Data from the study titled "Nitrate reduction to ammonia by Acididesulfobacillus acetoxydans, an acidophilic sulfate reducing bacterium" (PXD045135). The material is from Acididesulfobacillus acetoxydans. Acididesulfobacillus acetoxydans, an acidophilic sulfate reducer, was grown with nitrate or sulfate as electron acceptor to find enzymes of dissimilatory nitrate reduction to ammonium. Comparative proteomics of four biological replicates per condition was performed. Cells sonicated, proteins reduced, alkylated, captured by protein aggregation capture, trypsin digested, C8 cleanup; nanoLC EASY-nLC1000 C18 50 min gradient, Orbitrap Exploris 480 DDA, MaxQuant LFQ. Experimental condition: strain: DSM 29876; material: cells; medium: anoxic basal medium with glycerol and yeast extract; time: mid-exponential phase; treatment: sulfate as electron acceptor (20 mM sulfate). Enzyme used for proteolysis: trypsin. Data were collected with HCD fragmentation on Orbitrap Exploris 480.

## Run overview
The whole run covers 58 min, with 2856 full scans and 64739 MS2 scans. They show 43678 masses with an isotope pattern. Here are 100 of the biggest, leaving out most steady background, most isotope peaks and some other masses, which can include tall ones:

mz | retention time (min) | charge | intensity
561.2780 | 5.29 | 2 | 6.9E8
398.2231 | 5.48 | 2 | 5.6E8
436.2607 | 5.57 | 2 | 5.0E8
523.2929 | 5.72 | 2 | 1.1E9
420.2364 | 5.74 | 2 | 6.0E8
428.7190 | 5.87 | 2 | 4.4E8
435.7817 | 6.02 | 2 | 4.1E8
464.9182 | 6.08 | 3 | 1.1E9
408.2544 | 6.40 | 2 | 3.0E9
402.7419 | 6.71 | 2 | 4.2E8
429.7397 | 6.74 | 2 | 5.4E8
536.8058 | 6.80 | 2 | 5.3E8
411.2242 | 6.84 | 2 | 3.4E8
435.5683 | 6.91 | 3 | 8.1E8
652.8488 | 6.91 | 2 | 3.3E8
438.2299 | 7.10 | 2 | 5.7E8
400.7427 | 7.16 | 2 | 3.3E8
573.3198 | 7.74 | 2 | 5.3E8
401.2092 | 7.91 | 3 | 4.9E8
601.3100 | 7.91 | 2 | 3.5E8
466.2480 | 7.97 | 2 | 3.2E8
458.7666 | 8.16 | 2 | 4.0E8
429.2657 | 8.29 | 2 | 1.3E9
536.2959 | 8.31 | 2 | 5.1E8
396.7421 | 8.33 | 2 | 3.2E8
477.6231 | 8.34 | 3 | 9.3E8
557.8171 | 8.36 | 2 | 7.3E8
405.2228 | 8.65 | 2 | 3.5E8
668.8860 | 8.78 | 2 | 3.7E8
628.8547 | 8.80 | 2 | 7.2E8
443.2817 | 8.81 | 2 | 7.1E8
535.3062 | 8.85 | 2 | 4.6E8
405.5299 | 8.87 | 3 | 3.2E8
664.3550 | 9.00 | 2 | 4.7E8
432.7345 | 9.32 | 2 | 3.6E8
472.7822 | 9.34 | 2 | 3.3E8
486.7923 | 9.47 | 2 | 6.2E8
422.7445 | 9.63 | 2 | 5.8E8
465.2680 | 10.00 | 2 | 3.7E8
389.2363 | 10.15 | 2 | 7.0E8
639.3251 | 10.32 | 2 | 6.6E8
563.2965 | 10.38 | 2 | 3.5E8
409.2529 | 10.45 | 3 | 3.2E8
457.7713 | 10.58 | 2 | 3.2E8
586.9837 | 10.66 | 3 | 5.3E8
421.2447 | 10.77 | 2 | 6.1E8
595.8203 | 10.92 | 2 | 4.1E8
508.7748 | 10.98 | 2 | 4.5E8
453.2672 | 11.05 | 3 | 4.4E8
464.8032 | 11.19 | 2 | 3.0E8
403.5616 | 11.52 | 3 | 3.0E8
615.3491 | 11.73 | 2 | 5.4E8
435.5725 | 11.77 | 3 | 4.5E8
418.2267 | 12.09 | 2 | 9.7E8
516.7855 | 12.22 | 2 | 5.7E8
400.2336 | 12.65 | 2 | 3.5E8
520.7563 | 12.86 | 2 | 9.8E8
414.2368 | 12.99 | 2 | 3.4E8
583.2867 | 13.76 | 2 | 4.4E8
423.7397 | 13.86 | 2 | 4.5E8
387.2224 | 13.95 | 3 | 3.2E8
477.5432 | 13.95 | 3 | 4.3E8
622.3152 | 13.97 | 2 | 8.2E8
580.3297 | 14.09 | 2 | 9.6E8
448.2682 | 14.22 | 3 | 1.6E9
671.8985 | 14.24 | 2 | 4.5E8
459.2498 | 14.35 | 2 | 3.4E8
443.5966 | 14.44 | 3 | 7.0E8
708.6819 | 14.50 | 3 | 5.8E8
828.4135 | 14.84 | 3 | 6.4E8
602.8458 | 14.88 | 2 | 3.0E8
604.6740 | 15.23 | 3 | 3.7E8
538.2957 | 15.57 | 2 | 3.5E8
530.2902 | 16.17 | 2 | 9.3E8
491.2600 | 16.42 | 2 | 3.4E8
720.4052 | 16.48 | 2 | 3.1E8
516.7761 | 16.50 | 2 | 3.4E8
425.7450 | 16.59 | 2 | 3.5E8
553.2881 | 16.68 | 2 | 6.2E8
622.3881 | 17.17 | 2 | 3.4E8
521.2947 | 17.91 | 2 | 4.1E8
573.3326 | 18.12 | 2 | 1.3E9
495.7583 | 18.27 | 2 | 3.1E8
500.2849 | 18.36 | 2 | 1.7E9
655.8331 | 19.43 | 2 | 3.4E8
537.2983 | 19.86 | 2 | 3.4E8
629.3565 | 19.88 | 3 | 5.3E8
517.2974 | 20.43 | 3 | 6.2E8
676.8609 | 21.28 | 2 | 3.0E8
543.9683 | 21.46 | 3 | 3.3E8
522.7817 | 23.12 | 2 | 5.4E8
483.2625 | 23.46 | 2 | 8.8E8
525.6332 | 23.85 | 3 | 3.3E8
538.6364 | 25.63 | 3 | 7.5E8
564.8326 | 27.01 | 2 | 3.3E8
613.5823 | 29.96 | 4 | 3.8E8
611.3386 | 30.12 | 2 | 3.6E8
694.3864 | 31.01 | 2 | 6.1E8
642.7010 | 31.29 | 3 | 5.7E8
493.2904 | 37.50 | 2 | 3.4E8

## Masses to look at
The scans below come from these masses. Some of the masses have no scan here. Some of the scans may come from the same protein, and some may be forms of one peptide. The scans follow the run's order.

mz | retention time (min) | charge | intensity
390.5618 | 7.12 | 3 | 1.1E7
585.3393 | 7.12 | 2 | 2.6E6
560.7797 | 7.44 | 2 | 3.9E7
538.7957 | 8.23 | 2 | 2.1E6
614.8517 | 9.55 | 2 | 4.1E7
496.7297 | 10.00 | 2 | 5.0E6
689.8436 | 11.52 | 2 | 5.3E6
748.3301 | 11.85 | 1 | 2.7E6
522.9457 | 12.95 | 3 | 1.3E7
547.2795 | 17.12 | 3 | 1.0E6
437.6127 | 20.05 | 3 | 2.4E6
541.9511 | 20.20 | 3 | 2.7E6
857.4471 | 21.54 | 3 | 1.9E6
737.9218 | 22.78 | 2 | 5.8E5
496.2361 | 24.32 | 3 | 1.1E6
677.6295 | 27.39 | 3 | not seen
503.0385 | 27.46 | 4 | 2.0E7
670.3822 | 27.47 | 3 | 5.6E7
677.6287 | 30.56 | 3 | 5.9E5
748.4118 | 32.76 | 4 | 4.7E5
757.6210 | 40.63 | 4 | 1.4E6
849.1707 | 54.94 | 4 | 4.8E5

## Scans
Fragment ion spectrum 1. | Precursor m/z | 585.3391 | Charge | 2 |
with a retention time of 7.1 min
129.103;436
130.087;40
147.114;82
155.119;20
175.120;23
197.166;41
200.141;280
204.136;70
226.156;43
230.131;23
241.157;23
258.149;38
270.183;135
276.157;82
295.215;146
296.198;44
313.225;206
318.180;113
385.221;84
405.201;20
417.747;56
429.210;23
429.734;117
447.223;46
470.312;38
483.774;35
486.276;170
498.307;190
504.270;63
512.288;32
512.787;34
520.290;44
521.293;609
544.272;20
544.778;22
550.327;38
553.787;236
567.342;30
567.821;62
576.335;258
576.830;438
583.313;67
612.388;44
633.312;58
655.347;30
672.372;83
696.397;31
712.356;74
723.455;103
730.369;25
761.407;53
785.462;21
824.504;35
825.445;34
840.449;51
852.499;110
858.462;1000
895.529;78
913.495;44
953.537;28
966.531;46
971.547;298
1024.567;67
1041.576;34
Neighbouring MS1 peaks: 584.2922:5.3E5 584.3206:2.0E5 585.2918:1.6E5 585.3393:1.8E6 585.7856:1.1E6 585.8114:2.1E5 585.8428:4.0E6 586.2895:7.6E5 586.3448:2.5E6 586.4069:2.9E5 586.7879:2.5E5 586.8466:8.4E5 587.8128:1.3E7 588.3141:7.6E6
Best match: RVEIPKENGK [99%]
Source protein: Reverse transcriptase (RNA-dependent DNA polymerase) (DEACI_2504, A0A8S0Y399)
Assignments: {"129.10": "y1-H2O+", "130.09": "y1-NH3+", "147.11": "y1+", "204.14": "y2+", "318.18": "y3+", "385.22": "b3+", "417.75": "b7-H2O++", "429.21": "y4-H2O+", "447.22": "y4+", "470.31": "a4+", "483.77": "b8++", "498.31": "b4+", "512.29": "b9++", "512.79": "b9++ isotope", "576.34": "parent-H2O++", "576.83": "parent-NH3++", "655.35": "y6-NH3+", "672.37": "y6+", "723.46": "b6+", "785.46": "y7+", "824.50": "a7+", "852.50": "b7+"}

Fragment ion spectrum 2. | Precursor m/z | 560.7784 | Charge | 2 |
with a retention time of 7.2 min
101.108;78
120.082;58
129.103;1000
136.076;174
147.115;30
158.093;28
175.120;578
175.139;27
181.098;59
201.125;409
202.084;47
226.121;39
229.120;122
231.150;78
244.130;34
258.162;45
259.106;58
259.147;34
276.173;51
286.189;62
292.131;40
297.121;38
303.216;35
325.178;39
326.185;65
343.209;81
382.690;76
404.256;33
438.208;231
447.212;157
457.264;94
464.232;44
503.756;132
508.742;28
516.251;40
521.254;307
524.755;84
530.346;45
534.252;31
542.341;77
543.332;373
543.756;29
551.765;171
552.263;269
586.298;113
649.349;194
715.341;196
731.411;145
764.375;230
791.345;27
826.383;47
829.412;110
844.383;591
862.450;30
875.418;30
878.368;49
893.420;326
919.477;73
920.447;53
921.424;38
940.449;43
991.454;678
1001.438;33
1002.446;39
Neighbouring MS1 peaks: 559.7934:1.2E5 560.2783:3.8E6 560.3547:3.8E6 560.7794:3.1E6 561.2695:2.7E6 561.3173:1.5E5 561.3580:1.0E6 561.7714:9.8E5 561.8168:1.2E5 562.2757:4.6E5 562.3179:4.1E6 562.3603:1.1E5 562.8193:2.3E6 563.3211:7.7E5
Best match: KFEEENPRA isolated at M+1 [90%]
Source protein: Phosphoserine aminotransferase (serC, A0A8S0XUR1)
Assignments: {"101.11": "a1+", "120.08": "Imm-F", "258.16": "b2-H2O+", "259.15": "b2-NH3+", "276.17": "b2+", "326.19": "y3-NH3+", "343.21": "y3+", "516.25": "b4-H2O+", "534.25": "b4+", "551.77": "parent-NH3++", "552.26": "parent-NH3++ isotope", "586.30": "y5+", "715.34": "y6+", "844.38": "y7+", "991.45": "y8+"}
Probable second peptide in the scan: DIEDKGGTMR (2+, m/z 561.27): y1+ 175.12, b2+ 229.12, y4+ 464.23, y5+ 521.25, y6+ 649.35, y7+ 764.38, y8+ 893.42

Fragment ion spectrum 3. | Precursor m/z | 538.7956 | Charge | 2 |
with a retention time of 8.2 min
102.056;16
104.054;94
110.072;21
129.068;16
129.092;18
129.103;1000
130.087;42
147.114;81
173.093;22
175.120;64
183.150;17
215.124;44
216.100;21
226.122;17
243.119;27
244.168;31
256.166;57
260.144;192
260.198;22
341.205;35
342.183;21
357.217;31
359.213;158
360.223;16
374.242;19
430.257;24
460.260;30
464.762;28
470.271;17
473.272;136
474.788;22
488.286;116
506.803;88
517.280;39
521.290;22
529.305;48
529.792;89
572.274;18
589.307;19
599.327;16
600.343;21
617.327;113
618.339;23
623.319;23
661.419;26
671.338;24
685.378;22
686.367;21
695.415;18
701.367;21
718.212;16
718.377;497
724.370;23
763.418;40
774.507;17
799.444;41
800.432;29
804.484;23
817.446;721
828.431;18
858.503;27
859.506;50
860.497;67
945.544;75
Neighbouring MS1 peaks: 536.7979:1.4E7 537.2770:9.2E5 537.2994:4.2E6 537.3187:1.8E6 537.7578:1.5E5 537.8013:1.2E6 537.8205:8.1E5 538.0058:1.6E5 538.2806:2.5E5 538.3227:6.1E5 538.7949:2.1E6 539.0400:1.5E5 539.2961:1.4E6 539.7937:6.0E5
Best match: MKVTEGGNLK [99%]
Source protein: Reverse transcriptase (RNA-dependent DNA polymerase) (DEACI_2504, A0A8S0Y399)
Assignments: {"102.06": "Imm-E", "104.05": "Imm-M", "129.10": "y1-H2O+", "130.09": "y1-NH3+", "147.11": "y1+", "243.12": "b2-NH3+", "260.14": "b2+", "260.20": "y2+", "341.21": "b3-H2O+", "342.18": "b3-NH3+", "357.22": "y3-NH3+", "359.21": "b3+", "374.24": "y3+", "460.26": "b4+", "464.76": "y9-NH3++", "473.27": "y9++", "488.29": "y5+", "529.79": "parent-H2O++", "572.27": "b5-NH3+", "589.31": "b5+", "617.33": "y6+", "718.38": "y7+", "817.45": "y8+", "945.54": "y9+"}

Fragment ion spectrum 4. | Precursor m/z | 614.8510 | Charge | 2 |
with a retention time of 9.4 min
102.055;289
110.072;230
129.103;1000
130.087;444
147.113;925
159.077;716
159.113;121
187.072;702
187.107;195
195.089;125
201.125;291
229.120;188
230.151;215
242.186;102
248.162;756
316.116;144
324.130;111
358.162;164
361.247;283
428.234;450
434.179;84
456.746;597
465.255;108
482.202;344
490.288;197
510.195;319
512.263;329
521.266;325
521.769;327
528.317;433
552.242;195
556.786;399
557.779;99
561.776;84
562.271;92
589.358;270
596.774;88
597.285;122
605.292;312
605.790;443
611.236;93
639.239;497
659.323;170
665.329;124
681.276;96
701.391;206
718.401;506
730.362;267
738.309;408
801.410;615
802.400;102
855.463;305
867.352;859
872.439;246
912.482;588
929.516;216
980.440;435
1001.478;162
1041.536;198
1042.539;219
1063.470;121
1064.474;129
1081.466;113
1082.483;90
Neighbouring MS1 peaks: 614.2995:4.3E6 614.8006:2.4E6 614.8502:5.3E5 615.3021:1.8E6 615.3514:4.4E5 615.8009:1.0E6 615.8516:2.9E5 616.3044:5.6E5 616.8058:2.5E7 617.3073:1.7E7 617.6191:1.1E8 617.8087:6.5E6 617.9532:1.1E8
Best match: SVIKSADPNGIK [99%]
Source protein: fructose-bisphosphate aldolase (DEACI_0562, A0A8S0WYF7)
Assignments: {"129.10": "y1-H2O+", "130.09": "y1-NH3+", "147.11": "y1+", "159.11": "a2+", "187.11": "b2+", "242.19": "y2-H2O+", "456.75": "b9++", "465.26": "y9++", "528.32": "y5+", "701.39": "b7+", "801.41": "y8+", "912.48": "b9+", "929.52": "y9+"}
Probable second peptide in the scan: DAEGHEVELTK (2+, m/z 614.30): b2+ 187.07, y2+ 248.16, b3+ 316.12, y3+ 361.25, y4+ 490.29, b5+ 510.20, y5+ 589.36, b6+ 639.24, y6+ 718.40, b7+ 738.31, y7+ 855.46, b8+ 867.35, b9+ 980.44

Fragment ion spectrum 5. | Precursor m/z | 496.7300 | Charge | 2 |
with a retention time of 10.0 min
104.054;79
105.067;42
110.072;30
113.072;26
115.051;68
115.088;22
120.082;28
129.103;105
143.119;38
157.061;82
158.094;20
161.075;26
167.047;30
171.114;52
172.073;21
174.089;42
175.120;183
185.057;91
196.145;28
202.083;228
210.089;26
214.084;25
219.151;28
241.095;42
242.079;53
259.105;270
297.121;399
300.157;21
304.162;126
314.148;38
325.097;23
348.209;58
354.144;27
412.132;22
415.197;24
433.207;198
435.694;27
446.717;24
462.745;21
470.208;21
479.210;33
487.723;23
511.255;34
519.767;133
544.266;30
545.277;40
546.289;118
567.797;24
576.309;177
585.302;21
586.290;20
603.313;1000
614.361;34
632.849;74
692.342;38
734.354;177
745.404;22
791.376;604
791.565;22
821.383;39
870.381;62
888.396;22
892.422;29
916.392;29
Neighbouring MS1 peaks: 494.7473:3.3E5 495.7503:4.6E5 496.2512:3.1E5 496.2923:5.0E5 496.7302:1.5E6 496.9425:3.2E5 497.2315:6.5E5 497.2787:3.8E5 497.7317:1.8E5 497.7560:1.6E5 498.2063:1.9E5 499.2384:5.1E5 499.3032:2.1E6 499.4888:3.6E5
Best match: SNGMGIEER [99%]
Source protein: Reverse transcriptase (RNA-dependent DNA polymerase) (DEACI_2504, A0A8S0Y399)
Assignments: {"104.05": "Imm-M", "143.12": "int GI-CO", "158.09": "y1-NH3+", "171.11": "int GI", "172.07": "int NG", "174.09": "a2+", "175.12": "y1+", "185.06": "b2-NH3+", "202.08": "b2+", "241.10": "b3-H2O+", "242.08": "b3-NH3+", "259.11": "b3+", "300.16": "int GIE", "304.16": "y2+", "415.20": "y3-H2O+", "433.21": "y3+", "487.72": "parent-H2O++", "546.29": "y4+", "585.30": "y5-H2O+", "586.29": "y5-NH3+", "603.31": "y5+", "734.35": "y6+", "791.38": "y7+", "888.40": "y8-NH3+"}

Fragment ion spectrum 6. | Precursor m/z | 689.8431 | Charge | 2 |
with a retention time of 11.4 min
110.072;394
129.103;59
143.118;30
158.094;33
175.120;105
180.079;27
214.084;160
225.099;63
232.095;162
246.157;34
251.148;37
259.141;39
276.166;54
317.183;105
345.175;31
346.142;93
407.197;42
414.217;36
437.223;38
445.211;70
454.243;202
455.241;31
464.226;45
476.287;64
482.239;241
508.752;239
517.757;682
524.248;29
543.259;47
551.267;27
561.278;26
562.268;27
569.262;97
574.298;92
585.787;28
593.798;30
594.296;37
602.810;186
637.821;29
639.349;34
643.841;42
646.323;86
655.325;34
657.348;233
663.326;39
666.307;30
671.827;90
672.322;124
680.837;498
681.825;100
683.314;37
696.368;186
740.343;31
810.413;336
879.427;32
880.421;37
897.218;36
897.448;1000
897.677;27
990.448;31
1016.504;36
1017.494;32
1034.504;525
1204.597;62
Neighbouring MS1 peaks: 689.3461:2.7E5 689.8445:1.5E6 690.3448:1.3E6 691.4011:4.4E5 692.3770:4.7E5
Best match: SSGLHSNGYSLTR [99%]
Source protein: Phosphoribosylformylglycinamidine cyclo-ligase (purM, A0A8S0WXI0)
Assignments: {"110.07": "Imm-H", "158.09": "y1-NH3+", "175.12": "y1+", "214.08": "b3-H2O+", "225.10": "int HS", "232.10": "b3+", "259.14": "y2-NH3+", "276.17": "y2+", "317.18": "a4+", "345.18": "b4+", "454.24": "a5+", "464.23": "b5-H2O+", "476.29": "y4+", "482.24": "b5+", "508.75": "y9-H2O++", "517.76": "y9++", "543.26": "b11-H2O++", "551.27": "b6-H2O+", "569.26": "b6+", "574.30": "y10++", "593.80": "y11-H2O++", "594.30": "y11-NH3++", "602.81": "y11++", "637.82": "y12-NH3++", "639.35": "y5+", "646.32": "y12++", "680.84": "parent-H2O++", "683.31": "b7+", "696.37": "y6+", "740.34": "b8+", "810.41": "y7+", "879.43": "y8-H2O+", "880.42": "y8-NH3+", "897.45": "y8+", "1016.50": "y9-H2O+", "1017.49": "y9-NH3+", "1034.50": "y9+", "1204.60": "y11+"}

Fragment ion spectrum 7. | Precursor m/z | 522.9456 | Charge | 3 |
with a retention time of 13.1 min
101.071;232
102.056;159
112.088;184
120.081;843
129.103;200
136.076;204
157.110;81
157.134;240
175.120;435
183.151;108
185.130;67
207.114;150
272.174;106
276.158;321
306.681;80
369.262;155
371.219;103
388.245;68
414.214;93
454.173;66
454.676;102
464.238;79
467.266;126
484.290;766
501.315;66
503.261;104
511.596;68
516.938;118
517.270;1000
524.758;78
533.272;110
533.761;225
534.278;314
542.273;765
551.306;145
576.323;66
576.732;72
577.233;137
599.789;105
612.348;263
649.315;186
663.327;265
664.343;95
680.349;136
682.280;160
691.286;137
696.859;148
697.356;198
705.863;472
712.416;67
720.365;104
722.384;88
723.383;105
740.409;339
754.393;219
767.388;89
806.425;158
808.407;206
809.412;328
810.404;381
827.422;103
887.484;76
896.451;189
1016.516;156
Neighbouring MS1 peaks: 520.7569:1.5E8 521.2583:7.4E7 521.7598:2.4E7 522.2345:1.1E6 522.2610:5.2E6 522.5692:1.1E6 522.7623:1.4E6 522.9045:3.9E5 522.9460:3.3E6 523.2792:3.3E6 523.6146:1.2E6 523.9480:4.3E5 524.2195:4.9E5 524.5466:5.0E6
Best match: RIVDQQFEYGRR [99%]
Source protein: fructose-bisphosphate aldolase (DEACI_0562, A0A8S0WYF7)
Assignments: {"101.07": "Imm-Q", "102.06": "Imm-E", "112.09": "Imm-R-NH3", "120.08": "Imm-F", "136.08": "Imm-Y", "157.11": "y1-H2O+", "175.12": "y1+", "276.16": "y4++", "306.68": "b5++", "369.26": "b3+", "371.22": "y3-NH3+", "388.25": "y3+", "414.21": "y6++", "467.27": "b4-NH3+", "484.29": "b4+", "516.94": "parent-H2O+++", "517.27": "parent-NH3+++", "533.27": "y8-H2O++", "533.76": "y8-NH3++", "534.28": "y4-NH3+", "542.27": "y8++", "551.31": "y4+", "599.79": "y9++", "612.35": "b5+", "649.32": "y10++", "663.33": "y5-NH3+", "680.35": "y5+", "696.86": "b11++", "697.36": "y11-NH3++", "705.86": "y11++", "712.42": "a6+", "723.38": "b6-NH3+", "740.41": "b6+", "809.41": "y6-H2O+", "810.40": "y6-NH3+", "827.42": "y6+", "887.48": "b7+", "1016.52": "b8+"}

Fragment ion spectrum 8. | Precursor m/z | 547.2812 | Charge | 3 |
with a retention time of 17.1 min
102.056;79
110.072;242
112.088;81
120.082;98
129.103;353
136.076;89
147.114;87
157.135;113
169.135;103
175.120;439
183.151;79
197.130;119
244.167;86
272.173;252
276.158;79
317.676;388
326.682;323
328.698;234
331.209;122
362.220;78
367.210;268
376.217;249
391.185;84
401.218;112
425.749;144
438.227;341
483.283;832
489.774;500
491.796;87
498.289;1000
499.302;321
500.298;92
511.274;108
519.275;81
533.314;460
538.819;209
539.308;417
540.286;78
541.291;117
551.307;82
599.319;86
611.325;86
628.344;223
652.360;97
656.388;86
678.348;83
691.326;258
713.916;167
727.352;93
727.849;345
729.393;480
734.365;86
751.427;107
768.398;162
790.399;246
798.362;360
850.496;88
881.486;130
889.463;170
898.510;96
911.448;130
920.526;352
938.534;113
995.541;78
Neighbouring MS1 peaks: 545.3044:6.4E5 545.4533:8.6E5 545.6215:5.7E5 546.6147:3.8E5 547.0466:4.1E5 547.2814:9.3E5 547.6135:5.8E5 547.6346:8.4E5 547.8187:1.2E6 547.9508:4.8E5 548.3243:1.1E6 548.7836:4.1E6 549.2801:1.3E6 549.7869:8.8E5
Best match: GM[Oxidation]AHITGGGLTENIPR [90%]
Source protein: Phosphoribosylformylglycinamidine cyclo-ligase (purM, A0A8S0WXI0)
Assignments: {"102.06": "Imm-E", "110.07": "Imm-H", "112.09": "Imm-R-NH3", "175.12": "y1+", "272.17": "y2+", "499.30": "y4+", "628.34": "y5+", "729.39": "y6+", "734.37": "b9-CH4SO+", "798.36": "b9+", "881.49": "y8-H2O+", "911.45": "b10+", "995.54": "y10-H2O+"}
Probable second peptide in the scan: RGSHITVVVGDKKED (3+, m/z 547.30): y3+ 391.19, b4+ 438.23, b5+ 551.31, b6+ 652.36, y6+ 691.33, b7+ 751.43, y7+ 790.40, b8+ 850.50, y8+ 889.46

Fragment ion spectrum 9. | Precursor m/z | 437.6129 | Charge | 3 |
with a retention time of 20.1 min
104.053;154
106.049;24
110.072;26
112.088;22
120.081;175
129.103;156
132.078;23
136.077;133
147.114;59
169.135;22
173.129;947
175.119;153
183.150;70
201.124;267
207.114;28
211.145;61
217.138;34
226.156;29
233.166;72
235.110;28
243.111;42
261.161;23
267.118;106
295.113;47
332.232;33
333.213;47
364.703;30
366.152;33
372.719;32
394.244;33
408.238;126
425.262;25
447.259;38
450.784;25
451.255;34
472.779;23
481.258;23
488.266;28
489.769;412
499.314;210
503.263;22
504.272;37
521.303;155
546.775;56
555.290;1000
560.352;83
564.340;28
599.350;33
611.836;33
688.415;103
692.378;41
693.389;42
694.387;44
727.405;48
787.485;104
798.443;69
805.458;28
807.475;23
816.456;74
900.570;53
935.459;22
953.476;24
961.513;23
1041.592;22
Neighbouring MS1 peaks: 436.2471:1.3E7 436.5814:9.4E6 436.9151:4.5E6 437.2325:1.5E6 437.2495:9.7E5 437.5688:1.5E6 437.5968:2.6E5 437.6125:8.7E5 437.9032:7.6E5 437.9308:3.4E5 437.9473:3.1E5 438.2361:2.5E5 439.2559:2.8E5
Best match: TVLPLVQSGKIR [99%]
Source protein: Phosphoribosylformylglycinamidine cyclo-ligase (purM, A0A8S0WXI0)
Assignments: {"112.09": "Imm-R-NH3", "173.13": "a2+", "175.12": "y1+", "201.12": "b2+", "333.21": "y9+++", "394.24": "y7++", "450.78": "y8++", "499.31": "y9++", "560.35": "y5+", "688.42": "y6+", "787.49": "y7+", "900.57": "y8+"}

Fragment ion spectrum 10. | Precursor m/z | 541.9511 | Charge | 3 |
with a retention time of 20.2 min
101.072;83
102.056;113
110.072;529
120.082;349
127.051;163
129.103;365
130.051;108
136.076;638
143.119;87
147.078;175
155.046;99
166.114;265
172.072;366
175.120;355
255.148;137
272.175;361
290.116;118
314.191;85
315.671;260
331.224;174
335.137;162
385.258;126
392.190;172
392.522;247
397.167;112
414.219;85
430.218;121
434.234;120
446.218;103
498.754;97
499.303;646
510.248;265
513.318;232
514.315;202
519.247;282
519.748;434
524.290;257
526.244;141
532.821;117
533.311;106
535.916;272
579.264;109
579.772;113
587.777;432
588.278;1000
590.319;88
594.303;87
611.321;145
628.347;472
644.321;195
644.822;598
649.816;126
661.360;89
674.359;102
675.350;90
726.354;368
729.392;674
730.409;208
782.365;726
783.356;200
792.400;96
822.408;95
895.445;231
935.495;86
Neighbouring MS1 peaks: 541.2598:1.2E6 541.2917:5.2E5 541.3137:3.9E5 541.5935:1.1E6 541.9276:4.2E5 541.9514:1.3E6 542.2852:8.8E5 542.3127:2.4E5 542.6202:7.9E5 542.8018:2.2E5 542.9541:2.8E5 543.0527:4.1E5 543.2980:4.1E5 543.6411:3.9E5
Against scan 8, the neutral mass is about 15.99 Da lighter. Recurring here: that scan's y1+, y2+, y4+, y5+ and y6+. Moved by the same mass: that scan's b9+ to 782.37, b10+ to 895.45.
Best match: GMAHITGGGLTENIPR [99%]
Source protein: Phosphoribosylformylglycinamidine cyclo-ligase (purM, A0A8S0WXI0)
Assignments: {"102.06": "Imm-E", "110.07": "Imm-H", "172.07": "int GGG", "175.12": "y1+", "255.15": "y2-NH3+", "272.18": "y2+", "385.26": "y3+", "397.17": "b4+", "498.75": "b11++", "499.30": "y4+", "510.25": "b5+", "611.32": "y5-NH3+", "628.35": "y5+", "674.36": "y13-NH3++", "729.39": "y6+", "782.37": "b9+", "895.45": "b10+"}

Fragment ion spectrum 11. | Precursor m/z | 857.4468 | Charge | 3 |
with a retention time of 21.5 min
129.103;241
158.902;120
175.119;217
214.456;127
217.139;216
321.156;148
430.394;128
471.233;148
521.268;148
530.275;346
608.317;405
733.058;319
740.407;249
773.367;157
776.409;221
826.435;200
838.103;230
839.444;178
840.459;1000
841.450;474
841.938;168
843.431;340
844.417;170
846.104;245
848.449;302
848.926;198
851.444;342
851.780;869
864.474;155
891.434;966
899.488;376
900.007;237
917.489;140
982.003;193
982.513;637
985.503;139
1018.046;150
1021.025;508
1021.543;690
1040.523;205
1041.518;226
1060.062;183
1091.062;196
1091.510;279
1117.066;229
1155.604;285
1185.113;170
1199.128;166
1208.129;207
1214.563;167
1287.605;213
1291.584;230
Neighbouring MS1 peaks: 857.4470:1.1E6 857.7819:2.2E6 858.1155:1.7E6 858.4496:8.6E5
Best match: MLERGGEAPVILGRAEPGEGVNYR [90%]
Source protein: Phosphoribosylformylglycinamidine cyclo-ligase (purM, A0A8S0WXI0)
Assignments: {"175.12": "y1+", "217.14": "a2+", "321.16": "y2-NH3+", "471.23": "b9++", "530.28": "b4+", "608.32": "y5+", "733.06": "y21+++", "740.41": "b14++", "773.37": "b7+", "840.46": "b16++", "851.44": "parent-H2O+++", "851.78": "parent-NH3+++", "891.43": "y8+", "899.49": "y17++", "917.49": "b18++", "982.00": "b19++", "1021.03": "y20++", "1040.52": "b10+", "1041.52": "b10+ isotope", "1060.06": "b21++", "1091.51": "y10+", "1117.07": "b22++", "1287.61": "y12-NH3+"}

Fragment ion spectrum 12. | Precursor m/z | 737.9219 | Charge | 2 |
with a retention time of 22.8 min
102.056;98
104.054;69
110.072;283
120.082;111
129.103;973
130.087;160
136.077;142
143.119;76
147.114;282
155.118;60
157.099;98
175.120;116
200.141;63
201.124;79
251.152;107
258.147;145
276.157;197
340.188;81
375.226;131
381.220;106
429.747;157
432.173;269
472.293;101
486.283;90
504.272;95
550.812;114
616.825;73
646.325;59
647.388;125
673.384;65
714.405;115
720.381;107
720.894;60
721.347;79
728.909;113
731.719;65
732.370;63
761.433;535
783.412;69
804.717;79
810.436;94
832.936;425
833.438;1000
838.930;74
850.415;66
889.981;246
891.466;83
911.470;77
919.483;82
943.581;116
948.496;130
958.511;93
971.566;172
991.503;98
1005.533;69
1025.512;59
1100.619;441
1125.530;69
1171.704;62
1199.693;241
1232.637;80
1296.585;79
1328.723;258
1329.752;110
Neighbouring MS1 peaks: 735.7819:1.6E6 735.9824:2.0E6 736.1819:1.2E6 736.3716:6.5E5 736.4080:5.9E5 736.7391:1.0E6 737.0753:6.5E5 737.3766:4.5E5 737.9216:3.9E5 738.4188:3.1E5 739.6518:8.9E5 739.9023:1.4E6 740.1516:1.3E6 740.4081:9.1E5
Best match: unidentified

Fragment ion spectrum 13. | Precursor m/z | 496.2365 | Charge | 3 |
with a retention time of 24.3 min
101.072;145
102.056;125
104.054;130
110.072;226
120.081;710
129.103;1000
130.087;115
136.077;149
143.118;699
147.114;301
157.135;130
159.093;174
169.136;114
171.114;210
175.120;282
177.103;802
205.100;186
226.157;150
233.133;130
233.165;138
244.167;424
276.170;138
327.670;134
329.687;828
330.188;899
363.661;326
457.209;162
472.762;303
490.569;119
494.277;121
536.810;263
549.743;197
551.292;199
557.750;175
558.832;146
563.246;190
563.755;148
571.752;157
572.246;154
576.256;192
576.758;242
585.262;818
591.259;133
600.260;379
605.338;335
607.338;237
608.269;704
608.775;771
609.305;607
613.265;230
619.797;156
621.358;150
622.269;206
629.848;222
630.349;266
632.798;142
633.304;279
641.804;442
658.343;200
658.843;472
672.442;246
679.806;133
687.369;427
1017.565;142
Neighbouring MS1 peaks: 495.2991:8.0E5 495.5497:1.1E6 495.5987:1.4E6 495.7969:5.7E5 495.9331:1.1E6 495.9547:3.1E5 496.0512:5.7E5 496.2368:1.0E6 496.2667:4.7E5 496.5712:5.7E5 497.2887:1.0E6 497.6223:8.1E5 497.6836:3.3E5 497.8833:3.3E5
Best match: GFIAALDQSGGSTPK with a calcium ion in place of two protons (+37.947 Da); the site is not settled [40%]
Source protein: fructose-bisphosphate aldolase (DEACI_0562, A0A8S0WYF7), if the peptide is right
Assignments: {"101.07": "Imm-Q", "120.08": "Imm-F", "129.10": "y1-H2O+", "130.09": "y1-NH3+", "147.11": "y1+", "177.10": "a2+", "205.10": "b2+", "226.16": "y2-H2O+", "244.17": "y2+", "549.74": "y11++", "576.26": "y12-H2O++", "576.76": "y12-H2O++ isotope", "585.26": "y12++", "632.80": "y13-H2O++", "641.80": "y13++"}

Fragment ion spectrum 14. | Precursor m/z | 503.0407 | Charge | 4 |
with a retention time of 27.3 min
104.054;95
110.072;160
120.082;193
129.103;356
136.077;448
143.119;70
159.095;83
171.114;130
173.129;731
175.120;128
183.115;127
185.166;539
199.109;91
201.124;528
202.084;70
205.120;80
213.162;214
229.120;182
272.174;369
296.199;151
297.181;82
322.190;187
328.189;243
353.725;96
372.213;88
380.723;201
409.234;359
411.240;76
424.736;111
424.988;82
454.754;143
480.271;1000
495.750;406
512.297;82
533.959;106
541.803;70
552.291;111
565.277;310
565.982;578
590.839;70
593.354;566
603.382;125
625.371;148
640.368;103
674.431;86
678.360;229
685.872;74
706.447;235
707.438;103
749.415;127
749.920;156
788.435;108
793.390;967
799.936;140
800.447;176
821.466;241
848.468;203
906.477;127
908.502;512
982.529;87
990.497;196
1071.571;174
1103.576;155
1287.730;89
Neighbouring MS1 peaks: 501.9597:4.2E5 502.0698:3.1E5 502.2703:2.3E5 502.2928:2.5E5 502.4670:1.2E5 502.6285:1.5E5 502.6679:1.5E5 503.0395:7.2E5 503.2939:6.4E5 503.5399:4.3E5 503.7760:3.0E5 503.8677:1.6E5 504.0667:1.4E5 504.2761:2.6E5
Best match: LSIPTKANLYSDLIAHPR [99%]
Source protein: fructose-bisphosphate aldolase (DEACI_0562, A0A8S0WYF7)
Assignments: {"110.07": "Imm-H", "136.08": "Imm-Y", "171.11": "int PT-CO", "173.13": "a2+", "175.12": "y1+", "183.12": "b2-H2O+", "199.11": "int PT", "201.12": "b2+", "205.12": "y3++", "229.12": "int DL", "272.17": "y2+", "296.20": "b3-H2O+", "297.18": "y5++", "353.73": "y6++", "409.23": "y3+", "411.24": "y7++", "424.74": "y15++++", "424.99": "y15++++ isotope", "454.75": "y8++", "480.27": "y4+", "565.98": "y15+++", "593.35": "y5+", "625.37": "int PTKANL", "706.45": "y6+", "749.42": "y13++", "749.92": "y13++ isotope", "799.94": "y14++", "821.47": "y7+", "848.47": "y15++", "908.50": "y8+", "1071.57": "y9+"}
Probable second peptide in the scan: VIDLGADFR (2+, m/z 503.27): b2+ 213.16, y2+ 322.19, b3+ 328.19, y5+ 565.28, y6+ 678.36, y7+ 793.39, y8+ 906.48

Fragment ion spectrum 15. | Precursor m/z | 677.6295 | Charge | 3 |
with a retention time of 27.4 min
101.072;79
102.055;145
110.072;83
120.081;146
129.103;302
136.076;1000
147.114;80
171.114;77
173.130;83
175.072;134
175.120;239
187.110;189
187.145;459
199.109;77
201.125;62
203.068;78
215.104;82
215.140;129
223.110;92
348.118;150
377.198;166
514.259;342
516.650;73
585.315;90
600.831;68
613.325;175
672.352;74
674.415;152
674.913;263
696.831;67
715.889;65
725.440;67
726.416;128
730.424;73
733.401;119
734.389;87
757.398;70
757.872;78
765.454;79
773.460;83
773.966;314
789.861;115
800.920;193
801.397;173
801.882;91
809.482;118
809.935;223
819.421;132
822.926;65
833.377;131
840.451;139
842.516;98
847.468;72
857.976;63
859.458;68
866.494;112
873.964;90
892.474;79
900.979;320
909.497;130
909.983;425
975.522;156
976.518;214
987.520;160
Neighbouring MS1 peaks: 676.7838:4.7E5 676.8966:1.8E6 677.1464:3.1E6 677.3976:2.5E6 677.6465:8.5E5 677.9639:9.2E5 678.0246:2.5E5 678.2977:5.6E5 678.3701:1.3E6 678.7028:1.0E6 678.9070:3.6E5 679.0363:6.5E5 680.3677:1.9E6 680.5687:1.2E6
Best match: DSYSGEEEM[Oxidation]FNLVHAMR [99%]
Source protein: fructose-bisphosphate aldolase (DEACI_0562, A0A8S0WYF7)
Assignments: {"102.06": "Imm-E", "110.07": "Imm-H", "120.08": "Imm-F", "136.08": "Imm-Y", "175.07": "a2+", "175.12": "y1+", "203.07": "b2+", "348.12": "b3-H2O+", "377.20": "y3+", "514.26": "y4+", "613.33": "y5+", "696.83": "y11++", "726.42": "y6+", "789.86": "y13++", "833.38": "y14++", "840.45": "y7+", "987.52": "y8+"}

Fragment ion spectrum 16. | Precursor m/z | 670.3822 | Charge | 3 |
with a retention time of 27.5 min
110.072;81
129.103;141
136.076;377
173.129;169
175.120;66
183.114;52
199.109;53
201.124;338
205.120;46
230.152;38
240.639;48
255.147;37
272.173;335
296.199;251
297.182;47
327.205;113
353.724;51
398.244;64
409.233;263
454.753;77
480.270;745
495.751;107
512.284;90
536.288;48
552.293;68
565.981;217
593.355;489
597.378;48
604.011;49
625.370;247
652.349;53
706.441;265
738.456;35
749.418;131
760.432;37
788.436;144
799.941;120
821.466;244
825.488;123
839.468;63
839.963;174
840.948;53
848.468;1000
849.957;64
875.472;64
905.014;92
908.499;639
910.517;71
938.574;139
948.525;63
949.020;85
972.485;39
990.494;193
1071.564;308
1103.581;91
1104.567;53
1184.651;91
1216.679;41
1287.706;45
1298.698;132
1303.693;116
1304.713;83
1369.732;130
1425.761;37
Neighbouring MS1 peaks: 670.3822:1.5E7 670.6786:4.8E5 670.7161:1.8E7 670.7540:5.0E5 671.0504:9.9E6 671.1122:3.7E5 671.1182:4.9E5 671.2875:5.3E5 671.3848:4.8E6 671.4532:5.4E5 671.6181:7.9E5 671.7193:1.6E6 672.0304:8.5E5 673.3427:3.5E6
Same neutral mass as scan 14, in a different charge state and at about the same time. Recurring here: that scan's y7+, y8+, y8++, y9+, y13++, y14++, y15++ and y15+++.
Best match: LSIPTKANLYSDLIAHPR [99%]
Source protein: fructose-bisphosphate aldolase (DEACI_0562, A0A8S0WYF7)
Assignments: {"110.07": "Imm-H", "136.08": "Imm-Y", "173.13": "a2+", "175.12": "y1+", "183.11": "b2-H2O+", "199.11": "int PT", "201.12": "b2+", "205.12": "y3++", "230.15": "int TK", "240.64": "y4++", "255.15": "y2-NH3+", "272.17": "y2+", "296.20": "b3-H2O+", "297.18": "y5++", "327.21": "int PTK", "353.72": "y6++", "398.24": "int PTKA", "409.23": "y3+", "454.75": "y8++", "480.27": "y4+", "512.28": "int PTKAN", "536.29": "y9++", "565.98": "y15+++", "593.36": "y5+", "625.37": "int PTKANL", "652.35": "b12++", "706.44": "y6+", "749.42": "y13++", "799.94": "y14++", "821.47": "y7+", "825.49": "b8+", "839.47": "y15-H2O++", "848.47": "y15++", "905.01": "y16++", "908.50": "y8+", "938.57": "b9+", "948.53": "y17++", "949.02": "y17++ isotope", "1071.56": "y9+", "1184.65": "y10+", "1298.70": "y11+", "1303.69": "b12+", "1369.73": "y12+"}

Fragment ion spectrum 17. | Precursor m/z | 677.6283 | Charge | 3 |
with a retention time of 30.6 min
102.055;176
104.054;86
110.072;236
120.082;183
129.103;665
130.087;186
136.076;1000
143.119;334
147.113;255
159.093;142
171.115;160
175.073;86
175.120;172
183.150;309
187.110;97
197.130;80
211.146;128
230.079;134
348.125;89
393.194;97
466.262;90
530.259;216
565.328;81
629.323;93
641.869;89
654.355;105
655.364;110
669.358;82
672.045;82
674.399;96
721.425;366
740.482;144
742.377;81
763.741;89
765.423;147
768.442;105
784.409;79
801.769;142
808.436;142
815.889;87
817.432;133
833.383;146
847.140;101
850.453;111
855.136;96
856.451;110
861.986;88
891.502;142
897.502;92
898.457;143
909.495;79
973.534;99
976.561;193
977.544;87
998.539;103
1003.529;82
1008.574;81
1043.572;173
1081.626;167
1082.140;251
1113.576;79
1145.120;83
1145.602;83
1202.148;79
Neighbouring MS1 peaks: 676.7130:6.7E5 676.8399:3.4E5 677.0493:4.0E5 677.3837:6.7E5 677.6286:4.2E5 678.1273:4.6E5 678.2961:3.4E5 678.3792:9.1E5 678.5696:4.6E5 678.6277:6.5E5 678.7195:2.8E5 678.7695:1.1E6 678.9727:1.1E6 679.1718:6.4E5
Best match: DSYSGEEEMFNLVHAM[Oxidation]R [90%]
Source protein: fructose-bisphosphate aldolase (DEACI_0562, A0A8S0WYF7)
Assignments: {"102.06": "Imm-E", "104.05": "Imm-M", "110.07": "Imm-H", "120.08": "Imm-F", "136.08": "Imm-Y", "175.07": "a2+", "175.12": "y1+", "348.13": "b3-H2O+", "393.19": "y3+", "530.26": "y4+", "565.33": "y5-CH4SO+", "629.32": "y5+", "833.38": "y14++", "856.45": "y7+", "1003.53": "y8+"}

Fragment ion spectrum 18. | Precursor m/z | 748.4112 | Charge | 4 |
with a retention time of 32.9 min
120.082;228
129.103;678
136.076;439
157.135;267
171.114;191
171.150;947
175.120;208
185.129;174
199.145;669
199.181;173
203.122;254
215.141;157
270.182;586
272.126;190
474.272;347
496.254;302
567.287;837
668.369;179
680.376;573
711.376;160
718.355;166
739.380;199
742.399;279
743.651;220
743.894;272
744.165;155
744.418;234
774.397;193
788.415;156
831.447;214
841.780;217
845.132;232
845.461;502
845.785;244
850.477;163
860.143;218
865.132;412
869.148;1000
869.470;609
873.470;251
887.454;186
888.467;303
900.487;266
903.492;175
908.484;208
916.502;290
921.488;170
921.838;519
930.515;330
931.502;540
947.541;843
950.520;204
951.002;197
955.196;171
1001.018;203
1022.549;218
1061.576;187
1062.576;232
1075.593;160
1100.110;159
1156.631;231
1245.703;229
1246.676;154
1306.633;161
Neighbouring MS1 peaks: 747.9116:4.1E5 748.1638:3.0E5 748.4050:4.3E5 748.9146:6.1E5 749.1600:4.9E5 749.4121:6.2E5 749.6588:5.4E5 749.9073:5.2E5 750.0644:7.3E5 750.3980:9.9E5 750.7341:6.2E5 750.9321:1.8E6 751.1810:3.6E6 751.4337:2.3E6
Best match: VVALSGGYSRDEAAQKLALNPGLIASFSR [90%]
Source protein: fructose-bisphosphate aldolase (DEACI_0562, A0A8S0WYF7)
Assignments: {"120.08": "Imm-F", "136.08": "Imm-Y", "157.14": "int AL-CO", "171.11": "int VA", "171.15": "a2+", "175.12": "y1+", "185.13": "int AL", "199.15": "b2+", "270.18": "b3+", "272.13": "int EAA", "474.27": "y9++", "496.25": "y4+", "567.29": "y5+", "680.38": "y6+", "744.17": "parent-NH3++++", "744.42": "parent-NH3++++ isotope", "850.48": "y8+", "873.47": "b17++", "930.52": "y9-NH3+", "931.50": "y27+++", "947.54": "y9+", "1022.55": "b20++", "1061.58": "y10+", "1062.58": "b21-NH3++", "1245.70": "y12+"}

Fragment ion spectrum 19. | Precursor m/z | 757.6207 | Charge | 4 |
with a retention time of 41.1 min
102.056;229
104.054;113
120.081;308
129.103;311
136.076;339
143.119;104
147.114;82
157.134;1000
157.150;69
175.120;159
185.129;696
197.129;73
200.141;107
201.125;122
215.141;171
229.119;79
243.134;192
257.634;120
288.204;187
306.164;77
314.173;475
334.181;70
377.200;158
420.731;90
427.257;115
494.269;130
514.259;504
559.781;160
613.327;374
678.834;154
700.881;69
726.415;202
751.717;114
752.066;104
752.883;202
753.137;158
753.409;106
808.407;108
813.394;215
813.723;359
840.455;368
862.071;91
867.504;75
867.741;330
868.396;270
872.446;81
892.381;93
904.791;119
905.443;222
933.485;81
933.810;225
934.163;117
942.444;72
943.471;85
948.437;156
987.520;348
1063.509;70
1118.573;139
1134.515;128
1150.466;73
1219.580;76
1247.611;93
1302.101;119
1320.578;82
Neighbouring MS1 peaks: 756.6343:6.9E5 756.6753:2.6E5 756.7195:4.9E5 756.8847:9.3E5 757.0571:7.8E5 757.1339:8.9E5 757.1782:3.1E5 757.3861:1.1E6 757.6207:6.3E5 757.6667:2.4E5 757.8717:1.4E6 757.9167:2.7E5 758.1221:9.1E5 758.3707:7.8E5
Relative to scan 15, the neutral mass is about 996.59 Da heavier. Shared peaks include scan 15's y1+, y3+, y4+, y5+, y6+, y7+ and y8+.
Best match: ALELYGIPRDSYSGEEEMFNLVHAMR [99%]
Source protein: fructose-bisphosphate aldolase (DEACI_0562, A0A8S0WYF7)
Assignments: {"102.06": "Imm-E", "104.05": "Imm-M", "120.08": "Imm-F", "136.08": "Imm-Y", "157.13": "a2+", "175.12": "y1+", "185.13": "b2+", "215.14": "int LE-CO", "243.13": "int LE", "257.63": "y4++", "306.16": "y2+", "314.17": "b3+", "334.18": "int LYG", "377.20": "y3+", "420.73": "y7++", "427.26": "b4+", "494.27": "y8++", "514.26": "y4+", "559.78": "y9++", "613.33": "y5+", "726.42": "y6+", "752.88": "b14-H2O++", "813.39": "y21+++", "813.72": "y21+++ isotope", "840.46": "y7+", "867.74": "y22+++", "905.44": "y23+++", "948.44": "y24+++", "987.52": "y8+", "1118.57": "y9+", "1134.52": "y19++", "1219.58": "y21++", "1247.61": "y10+"}

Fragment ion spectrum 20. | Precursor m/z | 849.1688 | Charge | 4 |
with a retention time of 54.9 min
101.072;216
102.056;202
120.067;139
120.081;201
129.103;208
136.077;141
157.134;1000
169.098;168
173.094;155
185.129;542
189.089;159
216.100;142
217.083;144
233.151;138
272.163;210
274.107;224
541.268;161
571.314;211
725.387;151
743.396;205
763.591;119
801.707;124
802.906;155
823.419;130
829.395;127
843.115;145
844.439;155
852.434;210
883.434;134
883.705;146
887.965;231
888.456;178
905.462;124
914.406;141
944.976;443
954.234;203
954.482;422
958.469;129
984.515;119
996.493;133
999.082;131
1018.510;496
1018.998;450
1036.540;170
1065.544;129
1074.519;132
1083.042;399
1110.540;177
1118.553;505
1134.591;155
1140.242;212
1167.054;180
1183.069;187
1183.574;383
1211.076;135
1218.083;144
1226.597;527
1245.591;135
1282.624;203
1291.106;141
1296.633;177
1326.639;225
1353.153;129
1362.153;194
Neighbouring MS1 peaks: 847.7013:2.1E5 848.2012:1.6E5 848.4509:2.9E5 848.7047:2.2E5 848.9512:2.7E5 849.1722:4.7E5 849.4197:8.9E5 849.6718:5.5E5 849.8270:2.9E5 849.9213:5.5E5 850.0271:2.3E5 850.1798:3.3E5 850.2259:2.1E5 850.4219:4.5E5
Best match: ALSEGLTAAQSEAEFNAVLSDSIQKIYQASIT + a calcium ion in place of two protons (+37.947 Da) (site open) [40%]
Source protein: fructose-bisphosphate aldolase (DEACI_0562, A0A8S0WYF7), if the peptide is right
Assignments: {"101.07": "Imm-Q", "102.06": "y1-H2O+", "120.07": "y1+", "120.08": "Imm-F", "136.08": "Imm-Y", "157.13": "a2+", "173.09": "int TA", "185.13": "b2+", "189.09": "int SE-CO", "216.10": "int QS", "217.08": "int SE", "233.15": "y2+", "272.16": "b3+", "274.11": "int SEG", "571.31": "b6+", "725.39": "b8-H2O+", "743.40": "b8+", "802.91": "y14++", "852.43": "y15++", "887.97": "y16++", "944.98": "y17++", "1018.51": "y18++", "1074.52": "y19-NH3++", "1083.04": "y19++", "1118.55": "y20++", "1183.07": "y21++", "1183.57": "y21++ isotope", "1218.08": "y22-NH3++", "1226.60": "y22++", "1291.11": "b25-H2O++", "1353.15": "y25-NH3++"}

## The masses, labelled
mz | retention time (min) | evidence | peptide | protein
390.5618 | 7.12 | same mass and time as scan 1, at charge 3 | RVEIPKENGK | Reverse transcriptase (RNA-dependent DNA polymerase) (A0A8S0Y399)
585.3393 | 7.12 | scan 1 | RVEIPKENGK | Reverse transcriptase (RNA-dependent DNA polymerase) (A0A8S0Y399)
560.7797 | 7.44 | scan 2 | KFEEENPRA isolated at M+1 | serC
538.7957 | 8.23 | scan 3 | MKVTEGGNLK | Reverse transcriptase (RNA-dependent DNA polymerase) (A0A8S0Y399)
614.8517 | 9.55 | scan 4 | SVIKSADPNGIK | fructose-bisphosphate aldolase (A0A8S0WYF7)
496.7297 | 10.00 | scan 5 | SNGMGIEER | Reverse transcriptase (RNA-dependent DNA polymerase) (A0A8S0Y399)
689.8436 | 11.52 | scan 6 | SSGLHSNGYSLTR | purM
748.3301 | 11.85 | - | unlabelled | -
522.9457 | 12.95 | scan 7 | RIVDQQFEYGRR | fructose-bisphosphate aldolase (A0A8S0WYF7)
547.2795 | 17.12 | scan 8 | GM[Oxidation]AHITGGGLTENIPR | purM
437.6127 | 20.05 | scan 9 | TVLPLVQSGKIR | purM
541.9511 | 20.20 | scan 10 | GMAHITGGGLTENIPR | purM
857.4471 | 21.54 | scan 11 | MLERGGEAPVILGRAEPGEGVNYR | purM
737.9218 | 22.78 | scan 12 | unlabelled | -
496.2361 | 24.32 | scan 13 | GFIAALDQSGGSTPK with a calcium ion in place of two protons (+37.947 Da); the site is not settled (only a guess) | fructose-bisphosphate aldolase (A0A8S0WYF7), if the peptide is right
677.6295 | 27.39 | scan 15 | DSYSGEEEM[Oxidation]FNLVHAMR | fructose-bisphosphate aldolase (A0A8S0WYF7)
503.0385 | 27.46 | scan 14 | LSIPTKANLYSDLIAHPR | fructose-bisphosphate aldolase (A0A8S0WYF7)
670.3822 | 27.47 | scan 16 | LSIPTKANLYSDLIAHPR | fructose-bisphosphate aldolase (A0A8S0WYF7)
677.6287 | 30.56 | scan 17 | DSYSGEEEMFNLVHAM[Oxidation]R | fructose-bisphosphate aldolase (A0A8S0WYF7)
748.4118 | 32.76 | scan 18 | VVALSGGYSRDEAAQKLALNPGLIASFSR | fructose-bisphosphate aldolase (A0A8S0WYF7)
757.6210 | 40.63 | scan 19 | ALELYGIPRDSYSGEEEMFNLVHAMR | fructose-bisphosphate aldolase (A0A8S0WYF7)
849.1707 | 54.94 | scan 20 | ALSEGLTAAQSEAEFNAVLSDSIQKIYQASIT + a calcium ion in place of two protons (+37.947 Da) (site open) (only a guess) | fructose-bisphosphate aldolase (A0A8S0WYF7), if the peptide is right

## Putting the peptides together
- Scans 1, 3 and 5: 3 peptides of Reverse transcriptase (RNA-dependent DNA polymerase) (DEACI_2504, A0A8S0Y399). These scans cover residues 1-10, 115-124 and 355-363 of its 469 residues.
- Scans 4, 7, 14, 15, 16, 17, 18 and 19: 6 peptides of fructose-bisphosphate aldolase (DEACI_0562, A0A8S0WYF7). These scans cover residues 40-65, 153-176, 225-242 and 246-274 of its 306 residues. Scans 13 and 20 may belong here too.
- Scans 6, 8, 9, 10 and 11: 4 peptides of Phosphoribosylformylglycinamidine cyclo-ligase (purM, A0A8S0WXI0). These scans cover residues 183-195, 228-255 and 315-338 of its 338 residues.